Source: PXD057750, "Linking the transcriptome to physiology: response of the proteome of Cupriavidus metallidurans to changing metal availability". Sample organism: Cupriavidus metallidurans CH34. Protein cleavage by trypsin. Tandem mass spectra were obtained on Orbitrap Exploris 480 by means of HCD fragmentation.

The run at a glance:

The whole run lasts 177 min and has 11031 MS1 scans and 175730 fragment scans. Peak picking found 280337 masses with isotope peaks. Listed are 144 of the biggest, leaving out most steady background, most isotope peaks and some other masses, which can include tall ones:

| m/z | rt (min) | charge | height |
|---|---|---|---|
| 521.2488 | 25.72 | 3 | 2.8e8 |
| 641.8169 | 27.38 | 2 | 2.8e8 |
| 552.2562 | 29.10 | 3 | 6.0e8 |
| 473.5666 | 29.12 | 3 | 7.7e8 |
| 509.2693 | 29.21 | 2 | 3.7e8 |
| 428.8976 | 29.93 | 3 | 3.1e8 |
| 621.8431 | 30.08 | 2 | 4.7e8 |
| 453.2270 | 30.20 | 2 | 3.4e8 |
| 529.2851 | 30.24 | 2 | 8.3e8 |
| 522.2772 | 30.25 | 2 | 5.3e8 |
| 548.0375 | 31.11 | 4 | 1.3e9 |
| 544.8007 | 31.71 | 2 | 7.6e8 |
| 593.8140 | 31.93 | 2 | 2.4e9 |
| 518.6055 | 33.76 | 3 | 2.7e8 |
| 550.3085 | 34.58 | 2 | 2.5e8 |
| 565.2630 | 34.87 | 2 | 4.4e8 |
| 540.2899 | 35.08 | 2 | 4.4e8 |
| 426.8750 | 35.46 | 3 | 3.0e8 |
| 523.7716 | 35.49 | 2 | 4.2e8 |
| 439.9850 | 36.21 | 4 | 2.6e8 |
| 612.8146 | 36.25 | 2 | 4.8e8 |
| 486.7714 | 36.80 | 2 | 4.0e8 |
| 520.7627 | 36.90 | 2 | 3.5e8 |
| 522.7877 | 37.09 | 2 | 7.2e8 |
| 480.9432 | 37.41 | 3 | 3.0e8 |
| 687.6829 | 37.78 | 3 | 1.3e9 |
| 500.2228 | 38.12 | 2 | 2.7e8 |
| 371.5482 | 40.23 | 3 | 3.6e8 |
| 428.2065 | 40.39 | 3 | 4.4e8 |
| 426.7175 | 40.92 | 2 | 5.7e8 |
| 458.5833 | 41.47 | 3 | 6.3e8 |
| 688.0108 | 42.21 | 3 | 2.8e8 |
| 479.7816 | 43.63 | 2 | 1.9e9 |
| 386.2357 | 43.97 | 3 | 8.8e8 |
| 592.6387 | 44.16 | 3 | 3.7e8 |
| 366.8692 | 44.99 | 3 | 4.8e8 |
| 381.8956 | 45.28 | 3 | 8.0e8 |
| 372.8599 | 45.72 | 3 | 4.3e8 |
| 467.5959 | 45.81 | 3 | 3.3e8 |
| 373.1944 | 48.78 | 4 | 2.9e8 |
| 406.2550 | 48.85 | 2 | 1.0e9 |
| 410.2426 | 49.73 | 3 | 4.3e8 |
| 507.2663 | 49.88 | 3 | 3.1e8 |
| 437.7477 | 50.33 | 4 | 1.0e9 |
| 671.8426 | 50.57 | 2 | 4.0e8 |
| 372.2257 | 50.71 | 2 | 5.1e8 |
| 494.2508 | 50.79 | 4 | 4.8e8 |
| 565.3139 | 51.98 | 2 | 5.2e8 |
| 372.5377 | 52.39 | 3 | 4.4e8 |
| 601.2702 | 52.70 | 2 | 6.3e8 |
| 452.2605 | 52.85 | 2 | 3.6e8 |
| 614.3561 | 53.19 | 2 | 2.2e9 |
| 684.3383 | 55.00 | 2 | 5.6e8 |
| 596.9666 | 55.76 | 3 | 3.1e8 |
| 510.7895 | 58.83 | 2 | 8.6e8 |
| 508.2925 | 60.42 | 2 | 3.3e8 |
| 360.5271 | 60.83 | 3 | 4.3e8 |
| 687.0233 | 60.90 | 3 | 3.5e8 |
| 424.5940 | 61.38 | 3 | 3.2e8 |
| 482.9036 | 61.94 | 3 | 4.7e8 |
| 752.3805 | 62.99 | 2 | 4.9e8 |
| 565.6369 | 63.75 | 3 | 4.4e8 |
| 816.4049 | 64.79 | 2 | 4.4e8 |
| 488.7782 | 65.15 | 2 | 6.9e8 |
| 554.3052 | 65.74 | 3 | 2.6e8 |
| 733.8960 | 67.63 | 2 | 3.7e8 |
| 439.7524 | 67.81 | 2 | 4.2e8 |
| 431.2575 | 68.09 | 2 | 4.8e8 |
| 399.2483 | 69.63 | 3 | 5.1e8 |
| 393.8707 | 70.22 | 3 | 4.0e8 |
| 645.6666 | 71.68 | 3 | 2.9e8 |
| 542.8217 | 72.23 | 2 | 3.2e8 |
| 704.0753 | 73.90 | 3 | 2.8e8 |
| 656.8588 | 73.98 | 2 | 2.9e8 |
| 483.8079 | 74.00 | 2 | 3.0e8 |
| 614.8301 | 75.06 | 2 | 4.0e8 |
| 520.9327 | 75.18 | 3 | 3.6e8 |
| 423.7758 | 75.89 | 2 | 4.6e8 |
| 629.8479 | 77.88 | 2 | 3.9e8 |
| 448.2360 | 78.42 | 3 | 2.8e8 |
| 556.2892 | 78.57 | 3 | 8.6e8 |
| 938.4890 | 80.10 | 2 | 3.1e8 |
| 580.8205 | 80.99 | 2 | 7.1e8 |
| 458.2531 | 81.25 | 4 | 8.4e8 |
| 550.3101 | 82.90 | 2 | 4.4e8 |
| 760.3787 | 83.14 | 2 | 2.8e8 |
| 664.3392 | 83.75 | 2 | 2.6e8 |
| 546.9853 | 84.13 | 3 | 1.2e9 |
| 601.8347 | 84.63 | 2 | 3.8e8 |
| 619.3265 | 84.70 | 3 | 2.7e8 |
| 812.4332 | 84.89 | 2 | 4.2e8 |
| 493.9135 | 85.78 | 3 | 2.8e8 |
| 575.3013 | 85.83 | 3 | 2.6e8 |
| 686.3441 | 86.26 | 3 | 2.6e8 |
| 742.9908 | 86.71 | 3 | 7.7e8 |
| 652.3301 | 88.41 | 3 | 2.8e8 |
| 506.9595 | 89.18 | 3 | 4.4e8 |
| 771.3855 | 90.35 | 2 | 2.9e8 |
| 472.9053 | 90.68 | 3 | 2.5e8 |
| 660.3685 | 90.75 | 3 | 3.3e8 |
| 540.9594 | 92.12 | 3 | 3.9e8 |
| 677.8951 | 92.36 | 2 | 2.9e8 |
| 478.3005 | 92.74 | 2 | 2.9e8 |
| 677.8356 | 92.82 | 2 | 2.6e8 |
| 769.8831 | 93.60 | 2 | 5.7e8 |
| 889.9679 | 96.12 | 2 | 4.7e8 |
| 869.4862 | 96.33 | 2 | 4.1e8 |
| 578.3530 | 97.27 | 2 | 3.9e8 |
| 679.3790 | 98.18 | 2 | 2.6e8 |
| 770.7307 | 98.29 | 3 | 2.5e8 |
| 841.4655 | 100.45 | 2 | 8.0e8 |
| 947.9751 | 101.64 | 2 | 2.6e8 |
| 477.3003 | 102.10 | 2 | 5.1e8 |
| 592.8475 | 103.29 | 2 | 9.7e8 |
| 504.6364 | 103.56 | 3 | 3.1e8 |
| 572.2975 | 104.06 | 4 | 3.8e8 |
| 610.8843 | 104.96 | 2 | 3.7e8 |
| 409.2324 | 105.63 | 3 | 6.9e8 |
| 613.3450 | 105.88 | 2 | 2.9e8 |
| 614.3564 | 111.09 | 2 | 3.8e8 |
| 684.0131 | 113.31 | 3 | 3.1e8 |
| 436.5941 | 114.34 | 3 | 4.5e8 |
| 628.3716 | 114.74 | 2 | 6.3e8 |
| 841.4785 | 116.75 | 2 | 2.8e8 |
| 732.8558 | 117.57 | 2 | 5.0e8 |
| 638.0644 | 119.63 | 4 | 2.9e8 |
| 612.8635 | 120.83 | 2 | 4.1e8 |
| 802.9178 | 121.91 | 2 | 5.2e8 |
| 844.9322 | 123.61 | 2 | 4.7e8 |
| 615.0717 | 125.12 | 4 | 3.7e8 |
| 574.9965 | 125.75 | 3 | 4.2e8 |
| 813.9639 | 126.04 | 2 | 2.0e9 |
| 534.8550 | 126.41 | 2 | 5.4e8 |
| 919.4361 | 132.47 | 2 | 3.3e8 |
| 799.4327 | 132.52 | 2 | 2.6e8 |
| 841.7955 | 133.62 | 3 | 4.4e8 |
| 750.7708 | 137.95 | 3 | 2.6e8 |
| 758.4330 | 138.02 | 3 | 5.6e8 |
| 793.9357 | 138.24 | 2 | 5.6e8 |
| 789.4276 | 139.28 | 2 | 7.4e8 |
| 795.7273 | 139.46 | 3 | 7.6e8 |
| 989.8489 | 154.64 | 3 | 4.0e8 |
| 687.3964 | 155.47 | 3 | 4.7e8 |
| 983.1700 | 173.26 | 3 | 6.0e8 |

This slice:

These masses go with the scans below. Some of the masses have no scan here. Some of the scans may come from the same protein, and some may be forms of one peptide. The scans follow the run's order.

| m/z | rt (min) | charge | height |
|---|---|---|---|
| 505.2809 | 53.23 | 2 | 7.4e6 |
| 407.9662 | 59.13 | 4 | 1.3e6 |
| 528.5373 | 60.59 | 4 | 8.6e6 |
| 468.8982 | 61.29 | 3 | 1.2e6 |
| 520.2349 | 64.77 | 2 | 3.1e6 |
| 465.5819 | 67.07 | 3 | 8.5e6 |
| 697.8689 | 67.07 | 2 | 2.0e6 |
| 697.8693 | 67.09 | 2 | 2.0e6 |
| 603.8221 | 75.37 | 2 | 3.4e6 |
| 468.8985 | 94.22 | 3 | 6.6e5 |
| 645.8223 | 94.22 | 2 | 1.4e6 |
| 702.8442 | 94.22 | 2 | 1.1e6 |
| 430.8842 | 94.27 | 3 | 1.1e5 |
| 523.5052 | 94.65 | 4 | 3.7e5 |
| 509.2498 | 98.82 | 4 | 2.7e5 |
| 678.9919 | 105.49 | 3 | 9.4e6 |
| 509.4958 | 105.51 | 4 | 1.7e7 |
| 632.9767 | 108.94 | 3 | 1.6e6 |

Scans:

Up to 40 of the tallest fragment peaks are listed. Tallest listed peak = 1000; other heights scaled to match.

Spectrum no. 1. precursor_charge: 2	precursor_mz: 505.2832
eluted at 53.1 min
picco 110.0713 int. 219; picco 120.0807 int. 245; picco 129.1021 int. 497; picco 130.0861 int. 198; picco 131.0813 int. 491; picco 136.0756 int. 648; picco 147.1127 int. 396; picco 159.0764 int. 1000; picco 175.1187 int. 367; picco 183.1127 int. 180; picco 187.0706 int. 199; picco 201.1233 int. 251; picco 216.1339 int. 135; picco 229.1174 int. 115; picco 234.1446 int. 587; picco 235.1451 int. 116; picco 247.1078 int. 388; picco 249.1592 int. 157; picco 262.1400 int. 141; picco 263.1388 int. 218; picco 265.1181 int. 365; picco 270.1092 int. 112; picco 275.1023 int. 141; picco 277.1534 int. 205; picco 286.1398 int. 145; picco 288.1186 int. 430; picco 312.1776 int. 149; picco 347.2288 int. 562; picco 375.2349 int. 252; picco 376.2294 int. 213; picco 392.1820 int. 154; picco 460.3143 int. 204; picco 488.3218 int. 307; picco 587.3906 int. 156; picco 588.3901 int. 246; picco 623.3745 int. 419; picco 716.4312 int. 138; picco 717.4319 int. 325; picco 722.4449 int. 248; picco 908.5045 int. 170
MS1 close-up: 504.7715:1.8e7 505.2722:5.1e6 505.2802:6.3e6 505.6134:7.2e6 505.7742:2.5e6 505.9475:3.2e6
Call: TGEVYILSK
Assignment confidence: almost certain
Protein: Elongation factor Tu (tuf1, Q1LI13)
Interpreted peaks: 129.10: y1-H2O+, 130.09: y1-NH3+, 131.08: a2+, 136.08: immonium Y, 147.11: y1+, 159.08: b2+, 183.11: internal LS-H2O, 187.07: internal GE, 201.12: internal LS, 216.13: y2-H2O+, 229.12: internal EV, 234.14: y2+, 235.15: internal VY-CO, 249.16: internal YI-CO, 263.14: internal VY, 270.11: b3-H2O+, 277.15: internal YI, 286.14: internal GEV, 288.12: b3+, 347.23: y3+, 392.18: internal EVY, 460.31: y4+, 623.37: y5+, 722.44: y6+, 908.50: y8+

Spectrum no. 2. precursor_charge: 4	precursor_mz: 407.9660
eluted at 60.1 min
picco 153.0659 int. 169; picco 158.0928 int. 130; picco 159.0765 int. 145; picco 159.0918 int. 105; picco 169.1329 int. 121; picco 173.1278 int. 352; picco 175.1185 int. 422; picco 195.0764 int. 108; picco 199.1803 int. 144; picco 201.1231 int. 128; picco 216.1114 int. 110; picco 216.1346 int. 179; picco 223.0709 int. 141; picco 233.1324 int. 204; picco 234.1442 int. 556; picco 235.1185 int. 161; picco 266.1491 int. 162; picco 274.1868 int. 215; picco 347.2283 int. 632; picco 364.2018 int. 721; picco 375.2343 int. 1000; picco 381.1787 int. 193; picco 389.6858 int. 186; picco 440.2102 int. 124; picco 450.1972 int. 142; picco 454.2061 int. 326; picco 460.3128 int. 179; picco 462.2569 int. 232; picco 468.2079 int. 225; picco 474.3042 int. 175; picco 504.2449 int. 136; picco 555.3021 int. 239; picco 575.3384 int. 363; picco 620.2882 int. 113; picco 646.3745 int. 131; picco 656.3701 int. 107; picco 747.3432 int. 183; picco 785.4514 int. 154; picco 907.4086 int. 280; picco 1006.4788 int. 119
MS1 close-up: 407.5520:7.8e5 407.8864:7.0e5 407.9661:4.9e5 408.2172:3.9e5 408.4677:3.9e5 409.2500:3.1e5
Against scan 1, the neutral mass is about 619.28 Da heavier. Shared peaks include that scan's y2+, y3+ and y4+. Moved by the same mass: that scan's b3+ to 907.41 (b8+ here).
Call: PHTHFTGEVYILSK
Assignment confidence: almost certain
Protein: Elongation factor Tu (tuf1, Q1LI13)
Interpreted peaks: 216.13: y2-H2O+, 234.14: y2+, 235.12: b2+, 347.23: y3+, 389.69: b7++, 454.21: b8++, 460.31: y4+, 620.29: b5+, 907.41: b8+, 1006.48: b9+

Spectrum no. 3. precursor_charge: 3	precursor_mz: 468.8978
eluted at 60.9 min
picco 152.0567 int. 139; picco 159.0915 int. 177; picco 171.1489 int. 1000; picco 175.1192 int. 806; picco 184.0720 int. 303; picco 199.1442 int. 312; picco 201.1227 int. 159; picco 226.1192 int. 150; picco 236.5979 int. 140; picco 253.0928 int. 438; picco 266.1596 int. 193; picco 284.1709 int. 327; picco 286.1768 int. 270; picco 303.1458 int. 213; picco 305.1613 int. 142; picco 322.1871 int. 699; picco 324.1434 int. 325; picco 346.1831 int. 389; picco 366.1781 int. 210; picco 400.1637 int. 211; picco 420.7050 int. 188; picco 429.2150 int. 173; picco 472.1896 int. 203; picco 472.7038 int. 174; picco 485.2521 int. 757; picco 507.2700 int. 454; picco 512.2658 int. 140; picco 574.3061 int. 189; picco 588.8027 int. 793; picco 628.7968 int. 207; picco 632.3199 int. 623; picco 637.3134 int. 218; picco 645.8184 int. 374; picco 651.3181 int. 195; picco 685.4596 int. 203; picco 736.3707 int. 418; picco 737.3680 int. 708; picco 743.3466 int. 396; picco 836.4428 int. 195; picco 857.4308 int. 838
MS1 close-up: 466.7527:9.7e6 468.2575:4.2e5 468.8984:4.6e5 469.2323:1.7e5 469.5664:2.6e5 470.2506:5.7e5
Call: NNYRPQFYFR
Assignment confidence: almost certain
Protein: Elongation factor Tu (tuf1, Q1LI13)
Interpreted peaks: 175.12: y1+, 226.12: internal PQ, 305.16: y2-NH3+, 322.19: y2+, 420.71: y6-NH3++, 429.22: y6++, 485.25: y3+, 507.27: y7++, 588.80: y8++, 632.32: y4+, 637.31: y9-NH3++, 645.82: y9++, 743.35: y5-NH3+, 857.43: y6+

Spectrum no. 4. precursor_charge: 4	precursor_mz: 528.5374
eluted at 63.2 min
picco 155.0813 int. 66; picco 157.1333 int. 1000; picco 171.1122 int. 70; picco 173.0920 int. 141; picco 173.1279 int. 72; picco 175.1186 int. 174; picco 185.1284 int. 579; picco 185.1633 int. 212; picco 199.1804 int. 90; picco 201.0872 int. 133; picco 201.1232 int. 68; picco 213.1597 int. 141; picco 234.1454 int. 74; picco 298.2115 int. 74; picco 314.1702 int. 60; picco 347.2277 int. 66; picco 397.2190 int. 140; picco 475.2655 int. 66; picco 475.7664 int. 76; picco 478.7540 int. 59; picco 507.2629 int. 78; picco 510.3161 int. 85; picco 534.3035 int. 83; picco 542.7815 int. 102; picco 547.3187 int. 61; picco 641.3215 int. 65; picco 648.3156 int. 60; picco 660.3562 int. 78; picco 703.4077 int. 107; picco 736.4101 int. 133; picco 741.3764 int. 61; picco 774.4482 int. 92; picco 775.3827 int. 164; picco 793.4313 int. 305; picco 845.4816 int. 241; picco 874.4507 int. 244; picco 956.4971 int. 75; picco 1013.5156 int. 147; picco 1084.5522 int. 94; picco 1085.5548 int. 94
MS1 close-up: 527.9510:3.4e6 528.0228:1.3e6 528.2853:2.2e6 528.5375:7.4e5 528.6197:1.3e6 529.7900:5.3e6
Call: no confident match

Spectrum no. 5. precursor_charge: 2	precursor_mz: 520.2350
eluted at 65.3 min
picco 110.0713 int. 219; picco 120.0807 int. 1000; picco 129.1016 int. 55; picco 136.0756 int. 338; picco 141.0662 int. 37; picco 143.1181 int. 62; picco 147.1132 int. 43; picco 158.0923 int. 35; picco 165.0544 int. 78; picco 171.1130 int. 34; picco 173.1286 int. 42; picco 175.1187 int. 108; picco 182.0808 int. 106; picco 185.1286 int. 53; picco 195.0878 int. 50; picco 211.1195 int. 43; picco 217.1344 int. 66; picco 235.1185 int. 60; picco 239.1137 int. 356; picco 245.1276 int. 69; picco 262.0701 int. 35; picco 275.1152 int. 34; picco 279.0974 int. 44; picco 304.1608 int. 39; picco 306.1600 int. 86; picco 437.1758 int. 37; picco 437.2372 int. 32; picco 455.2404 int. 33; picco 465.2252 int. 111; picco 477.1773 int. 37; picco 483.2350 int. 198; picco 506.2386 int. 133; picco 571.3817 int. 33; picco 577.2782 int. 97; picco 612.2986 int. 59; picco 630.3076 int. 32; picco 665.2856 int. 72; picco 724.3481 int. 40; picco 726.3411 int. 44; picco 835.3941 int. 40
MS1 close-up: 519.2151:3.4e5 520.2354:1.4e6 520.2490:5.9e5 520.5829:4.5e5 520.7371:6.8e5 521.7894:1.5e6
Call: HTPFFNNY
Assignment confidence: highly likely
Protein: Elongation factor Tu (tuf1, Q1LI13)
Interpreted peaks: 110.07: immonium H, 120.08: immonium F, 136.08: immonium Y, 182.08: y1+, 211.12: a2+, 217.13: internal PF-CO, 239.11: b2+, 245.13: internal PF, 279.10: y2-NH3+, 455.24: a4+, 465.23: b4-H2O+, 483.24: b4+, 506.24: internal PFFN, 612.30: b5-H2O+, 630.31: b5+, 726.34: b6-H2O+

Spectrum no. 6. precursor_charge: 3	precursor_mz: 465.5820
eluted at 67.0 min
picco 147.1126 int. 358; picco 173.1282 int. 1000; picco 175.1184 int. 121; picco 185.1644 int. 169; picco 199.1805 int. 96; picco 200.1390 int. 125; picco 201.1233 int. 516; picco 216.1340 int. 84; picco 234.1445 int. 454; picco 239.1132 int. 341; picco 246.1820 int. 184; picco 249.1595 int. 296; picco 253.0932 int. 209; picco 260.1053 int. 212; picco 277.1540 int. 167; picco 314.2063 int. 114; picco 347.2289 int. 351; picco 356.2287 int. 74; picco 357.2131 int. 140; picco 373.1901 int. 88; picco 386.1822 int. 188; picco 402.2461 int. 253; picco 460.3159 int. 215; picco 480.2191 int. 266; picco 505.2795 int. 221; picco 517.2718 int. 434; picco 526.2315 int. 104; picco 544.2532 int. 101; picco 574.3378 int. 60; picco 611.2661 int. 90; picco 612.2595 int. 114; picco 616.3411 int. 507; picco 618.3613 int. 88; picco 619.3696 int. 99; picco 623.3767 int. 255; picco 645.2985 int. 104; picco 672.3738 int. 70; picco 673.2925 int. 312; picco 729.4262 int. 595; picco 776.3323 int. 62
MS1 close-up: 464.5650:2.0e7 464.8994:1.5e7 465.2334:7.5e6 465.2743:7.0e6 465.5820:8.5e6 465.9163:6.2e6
Relative to scan 2, the neutral mass is about 234.11 Da lighter. The peaks in common include scan 2's y2+, y3+ and y4+. Moved by the same mass: that scan's b5+ to 386.18 (b3+ here), b8+ to 673.29 (b6+ here).
Call: THFTGEVYILSK
Assignment confidence: almost certain
Protein: Elongation factor Tu (tuf1, Q1LI13)
Interpreted peaks: 147.11: y1+, 216.13: y2-H2O+, 234.14: y2+, 239.11: b2+, 314.21: internal ILS, 347.23: y3+, 386.18: b3+, 460.32: y4+, 505.28: y9++, 544.25: b5+, 623.38: y5+, 645.30: a6+, 673.29: b6+

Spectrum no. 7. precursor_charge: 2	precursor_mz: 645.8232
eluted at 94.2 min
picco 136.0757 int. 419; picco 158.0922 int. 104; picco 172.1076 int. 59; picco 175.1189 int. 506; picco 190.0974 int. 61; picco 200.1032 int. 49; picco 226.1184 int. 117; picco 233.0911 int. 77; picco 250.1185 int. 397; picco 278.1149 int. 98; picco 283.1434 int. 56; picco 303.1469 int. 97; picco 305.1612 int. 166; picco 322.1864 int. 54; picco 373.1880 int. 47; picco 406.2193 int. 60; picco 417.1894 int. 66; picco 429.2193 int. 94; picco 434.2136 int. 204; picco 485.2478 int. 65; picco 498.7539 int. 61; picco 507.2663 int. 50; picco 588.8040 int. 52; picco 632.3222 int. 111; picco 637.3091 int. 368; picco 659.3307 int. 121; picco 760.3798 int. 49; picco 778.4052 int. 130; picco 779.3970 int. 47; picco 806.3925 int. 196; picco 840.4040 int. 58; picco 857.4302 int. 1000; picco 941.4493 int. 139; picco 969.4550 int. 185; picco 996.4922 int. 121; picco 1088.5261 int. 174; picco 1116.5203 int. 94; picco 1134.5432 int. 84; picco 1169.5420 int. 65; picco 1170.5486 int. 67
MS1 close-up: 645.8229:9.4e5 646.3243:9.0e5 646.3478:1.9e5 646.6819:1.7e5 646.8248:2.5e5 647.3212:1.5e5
Relative to scan 3, this peptide measures about 114.04 Da lighter. Recurring here: that scan's y1+, y2+, y3+, y4+, y6+, y6++, y7++ and y8++.
Call: NYRPQFYFR
Assignment confidence: almost certain
Protein: Elongation factor Tu (tuf1, Q1LI13)
Interpreted peaks: 136.08: immonium Y, 158.09: y1-NH3+, 175.12: y1+, 226.12: internal PQ, 250.12: a2+, 278.11: b2+, 305.16: y2-NH3+, 322.19: y2+, 373.19: internal PQF, 406.22: a3+, 417.19: b3-NH3+, 429.22: y6++, 434.21: b3+, 485.25: y3+, 498.75: y7-NH3++, 507.27: y7++, 588.80: y8++, 632.32: y4+, 637.31: prec-NH3++, 659.33: b5+, 760.38: y5+, 806.39: b6+, 840.40: y6-NH3+, 857.43: y6+, 969.46: b7+, 996.49: y7-NH3+, 1088.53: a8+, 1116.52: b8+

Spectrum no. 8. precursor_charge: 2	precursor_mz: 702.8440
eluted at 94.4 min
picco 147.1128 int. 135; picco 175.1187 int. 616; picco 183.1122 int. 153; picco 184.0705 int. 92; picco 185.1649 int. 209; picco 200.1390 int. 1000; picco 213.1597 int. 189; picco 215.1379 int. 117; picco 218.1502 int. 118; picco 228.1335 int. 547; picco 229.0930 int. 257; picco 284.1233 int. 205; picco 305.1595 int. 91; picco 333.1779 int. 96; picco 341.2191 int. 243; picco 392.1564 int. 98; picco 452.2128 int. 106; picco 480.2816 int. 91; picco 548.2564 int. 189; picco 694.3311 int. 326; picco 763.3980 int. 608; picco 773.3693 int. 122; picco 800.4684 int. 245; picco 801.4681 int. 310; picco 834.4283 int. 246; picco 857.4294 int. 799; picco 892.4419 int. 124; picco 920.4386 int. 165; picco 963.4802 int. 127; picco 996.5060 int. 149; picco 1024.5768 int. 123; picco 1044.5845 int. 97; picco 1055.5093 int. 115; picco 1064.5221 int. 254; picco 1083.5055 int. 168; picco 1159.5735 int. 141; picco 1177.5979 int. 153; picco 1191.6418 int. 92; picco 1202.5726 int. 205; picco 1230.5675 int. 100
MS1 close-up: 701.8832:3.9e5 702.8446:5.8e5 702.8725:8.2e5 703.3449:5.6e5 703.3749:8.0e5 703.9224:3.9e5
Against scan 7, this peptide measures about 114.04 Da heavier. The two peak together, so the shorter may have broken off the longer in the ion source. Recurring here: scan 7's y1+ and y6+. Shifted by that mass: that scan's b2+ to 392.16 (b3+ here), b3+ to 548.26 (b4+ here), b5+ to 773.37 (b6+ here), b6+ to 920.44 (b7+ here), b7+ to 1083.51 (b8+ here).
Call: NNYRPQFYFR
Assignment confidence: almost certain
Protein: Elongation factor Tu (tuf1, Q1LI13)
Interpreted peaks: 175.12: y1+, 229.09: b2+, 305.16: y2-NH3+, 392.16: b3+, 452.21: b7-NH3++, 548.26: b4+, 694.33: prec-NH3++, 773.37: b6+, 857.43: y6+, 892.44: a7+, 920.44: b7+, 996.51: y7-NH3+, 1055.51: a8+, 1083.51: b8+, 1159.57: y8-NH3+, 1202.57: a9+, 1230.57: b9+

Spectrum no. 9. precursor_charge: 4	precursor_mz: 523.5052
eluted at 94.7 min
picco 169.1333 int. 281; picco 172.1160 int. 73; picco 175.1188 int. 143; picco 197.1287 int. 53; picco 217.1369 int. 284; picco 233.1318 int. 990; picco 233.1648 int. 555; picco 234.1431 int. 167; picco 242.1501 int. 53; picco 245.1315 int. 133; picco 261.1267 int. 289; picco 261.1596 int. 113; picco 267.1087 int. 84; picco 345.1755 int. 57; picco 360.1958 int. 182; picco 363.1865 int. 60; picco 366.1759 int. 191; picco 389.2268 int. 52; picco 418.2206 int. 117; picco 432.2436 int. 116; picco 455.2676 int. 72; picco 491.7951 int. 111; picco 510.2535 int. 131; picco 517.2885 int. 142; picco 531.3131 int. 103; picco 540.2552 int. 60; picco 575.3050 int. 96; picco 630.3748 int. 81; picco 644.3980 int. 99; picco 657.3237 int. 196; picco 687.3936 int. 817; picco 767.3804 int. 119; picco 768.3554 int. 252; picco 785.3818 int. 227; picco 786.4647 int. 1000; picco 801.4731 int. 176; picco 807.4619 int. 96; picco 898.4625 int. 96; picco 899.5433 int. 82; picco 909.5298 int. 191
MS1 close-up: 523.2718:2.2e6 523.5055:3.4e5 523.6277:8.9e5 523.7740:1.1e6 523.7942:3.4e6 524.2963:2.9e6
Call: no confident match

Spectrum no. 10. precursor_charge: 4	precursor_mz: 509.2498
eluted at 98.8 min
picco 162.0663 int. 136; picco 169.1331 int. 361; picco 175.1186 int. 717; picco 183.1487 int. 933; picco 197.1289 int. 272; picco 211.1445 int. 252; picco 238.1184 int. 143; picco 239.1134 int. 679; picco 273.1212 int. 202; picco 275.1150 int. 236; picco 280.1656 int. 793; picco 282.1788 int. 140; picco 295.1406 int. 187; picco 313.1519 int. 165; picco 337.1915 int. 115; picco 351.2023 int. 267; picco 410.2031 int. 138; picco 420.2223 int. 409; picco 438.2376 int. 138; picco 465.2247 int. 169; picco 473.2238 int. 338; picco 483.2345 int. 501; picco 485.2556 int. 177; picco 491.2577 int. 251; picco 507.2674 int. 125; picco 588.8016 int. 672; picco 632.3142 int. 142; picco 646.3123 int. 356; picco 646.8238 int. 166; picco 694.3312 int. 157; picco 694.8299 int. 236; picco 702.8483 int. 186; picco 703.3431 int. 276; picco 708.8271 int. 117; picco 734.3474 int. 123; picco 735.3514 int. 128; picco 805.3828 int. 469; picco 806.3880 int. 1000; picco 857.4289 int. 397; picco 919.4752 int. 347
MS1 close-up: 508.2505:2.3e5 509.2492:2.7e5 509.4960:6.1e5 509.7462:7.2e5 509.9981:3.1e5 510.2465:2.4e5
Compared with scan 3, the neutral mass is about 629.30 Da heavier. The peaks in common include that scan's y1+, y3+, y4+, y6+, y7++ and y8++.
Call: HTPFFNNYRPQFYFR
Assignment confidence: almost certain
Protein: Elongation factor Tu (tuf1, Q1LI13)
Interpreted peaks: 175.12: y1+, 239.11: b2+, 465.22: b4-H2O+, 483.23: b4+, 485.26: y3+, 507.27: y7++, 588.80: y8++, 632.31: y4+, 694.33: y10-NH3++, 694.83: y10-NH3++ isotope, 702.85: y10++, 857.43: y6+

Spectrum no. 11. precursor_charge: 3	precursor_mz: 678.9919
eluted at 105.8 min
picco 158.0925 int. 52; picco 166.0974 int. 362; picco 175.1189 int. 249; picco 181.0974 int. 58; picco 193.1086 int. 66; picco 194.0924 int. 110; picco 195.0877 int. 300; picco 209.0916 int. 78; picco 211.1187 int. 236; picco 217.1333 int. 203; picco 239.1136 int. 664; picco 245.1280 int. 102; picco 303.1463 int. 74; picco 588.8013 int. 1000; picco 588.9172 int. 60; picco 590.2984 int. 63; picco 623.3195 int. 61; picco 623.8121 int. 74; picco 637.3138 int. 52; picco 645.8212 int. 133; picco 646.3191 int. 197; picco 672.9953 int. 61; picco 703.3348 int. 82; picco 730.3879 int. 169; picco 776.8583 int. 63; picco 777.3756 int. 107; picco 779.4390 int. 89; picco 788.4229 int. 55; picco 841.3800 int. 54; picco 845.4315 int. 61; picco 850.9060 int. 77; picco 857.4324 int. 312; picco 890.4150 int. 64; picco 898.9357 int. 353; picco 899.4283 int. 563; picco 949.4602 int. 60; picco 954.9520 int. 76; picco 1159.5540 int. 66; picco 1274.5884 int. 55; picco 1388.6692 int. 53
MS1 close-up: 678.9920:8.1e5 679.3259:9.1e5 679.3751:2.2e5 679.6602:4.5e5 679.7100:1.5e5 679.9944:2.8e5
Relative to scan 10, the neutral mass is about 0.98 Da heavier. Shared peaks include that scan's b2+, y1+, y6+ and y8++. Shifted by that mass, divided by the ion's charge: that scan's y10++ to 703.33.
Call: HTPFFNN[Deamidated]YRPQFYFR
Assignment confidence: highly likely
Lower-ranked matches: HTPFFN[Deamidated]NYRPQFYFR - less likely
Protein: Elongation factor Tu (tuf1, Q1LI13)
Interpreted peaks (top candidate): 158.09: y1-NH3+, 175.12: y1+, 211.12: a2+, 217.13: internal PF-CO, 239.11: b2+, 245.13: internal PF, 588.80: y8++, 646.32: y9++, 673.00: prec-H2O+++, 703.33: y10++, 857.43: y6+, 890.42: y13-NH3++, 898.94: y13++, 949.46: y14++, 1159.55: y8-NH3+, 1274.59: y9-NH3+

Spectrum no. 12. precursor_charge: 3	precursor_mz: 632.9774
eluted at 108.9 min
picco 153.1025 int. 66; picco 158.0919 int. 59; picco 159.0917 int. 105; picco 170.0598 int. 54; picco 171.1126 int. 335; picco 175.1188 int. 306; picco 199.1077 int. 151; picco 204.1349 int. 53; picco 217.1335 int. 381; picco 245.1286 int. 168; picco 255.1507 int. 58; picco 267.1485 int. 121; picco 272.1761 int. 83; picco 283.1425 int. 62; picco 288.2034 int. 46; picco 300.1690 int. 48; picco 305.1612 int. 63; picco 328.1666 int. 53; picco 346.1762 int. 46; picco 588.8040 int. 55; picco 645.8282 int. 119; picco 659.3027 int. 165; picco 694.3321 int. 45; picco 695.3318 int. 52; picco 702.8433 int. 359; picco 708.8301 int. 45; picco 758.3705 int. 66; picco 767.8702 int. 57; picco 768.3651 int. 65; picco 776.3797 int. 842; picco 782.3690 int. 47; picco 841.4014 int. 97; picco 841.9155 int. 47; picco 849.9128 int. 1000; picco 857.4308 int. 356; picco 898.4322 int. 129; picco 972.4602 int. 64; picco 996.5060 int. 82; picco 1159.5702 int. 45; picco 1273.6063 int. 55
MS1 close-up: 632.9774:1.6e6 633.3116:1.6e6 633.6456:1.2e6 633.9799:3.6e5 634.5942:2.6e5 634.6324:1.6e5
Against scan 10, this peptide measures about 137.06 Da lighter. Recurring here: scan 10's y1+, y6+, y8++ and y10++. Shifted by that mass: that scan's b4+ to 346.18 (b3+ here).
Call: TPFFNNYRPQFYFR
Assignment confidence: almost certain
Protein: Elongation factor Tu (tuf1, Q1LI13)
Interpreted peaks: 158.09: y1-NH3+, 171.11: a2+, 175.12: y1+, 199.11: b2+, 217.13: internal PF-CO, 245.13: internal PF, 305.16: y2-NH3+, 328.17: b3-H2O+, 346.18: b3+, 588.80: y8++, 645.83: y9++, 694.33: y10-NH3++, 702.84: y10++, 767.87: y11-NH3++, 768.37: y11-NH3++ isotope, 776.38: y11++, 841.40: y12-NH3++, 849.91: y12++, 857.43: y6+, 898.43: y13++, 996.51: y7-NH3+, 1159.57: y8-NH3+, 1273.61: y9-NH3+

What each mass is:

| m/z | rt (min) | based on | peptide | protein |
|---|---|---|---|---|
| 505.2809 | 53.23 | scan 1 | TGEVYILSK | tuf1 |
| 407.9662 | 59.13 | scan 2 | PHTHFTGEVYILSK | tuf1 |
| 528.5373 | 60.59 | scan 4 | no label | - |
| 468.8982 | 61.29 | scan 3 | NNYRPQFYFR | tuf1 |
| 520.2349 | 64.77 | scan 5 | HTPFFNNY | tuf1 |
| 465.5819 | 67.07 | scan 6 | THFTGEVYILSK | tuf1 |
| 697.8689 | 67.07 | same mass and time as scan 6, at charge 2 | THFTGEVYILSK | tuf1 |
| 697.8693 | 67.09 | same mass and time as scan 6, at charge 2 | THFTGEVYILSK | tuf1 |
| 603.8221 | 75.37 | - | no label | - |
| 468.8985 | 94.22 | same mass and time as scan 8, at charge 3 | NNYRPQFYFR | tuf1 |
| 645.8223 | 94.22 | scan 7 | NYRPQFYFR | tuf1 |
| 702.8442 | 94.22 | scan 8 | NNYRPQFYFR | tuf1 |
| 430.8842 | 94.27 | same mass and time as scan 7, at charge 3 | NYRPQFYFR | tuf1 |
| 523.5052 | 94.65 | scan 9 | no label | - |
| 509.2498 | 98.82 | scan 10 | HTPFFNNYRPQFYFR | tuf1 |
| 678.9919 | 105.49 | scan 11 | HTPFFNN[Deamidated]YRPQFYFR (site uncertain) | tuf1 |
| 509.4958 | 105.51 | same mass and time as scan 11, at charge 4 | HTPFFNN[Deamidated]YRPQFYFR (site uncertain) | tuf1 |
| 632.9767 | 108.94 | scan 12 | TPFFNNYRPQFYFR | tuf1 |

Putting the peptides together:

- Scans 1, 2, 3, 5, 6, 7, 8, 10, 11 and 12: 8 peptides of Elongation factor Tu (tuf1, Q1LI13). These scans cover residues 303-316 and 322-336 of its 396 residues.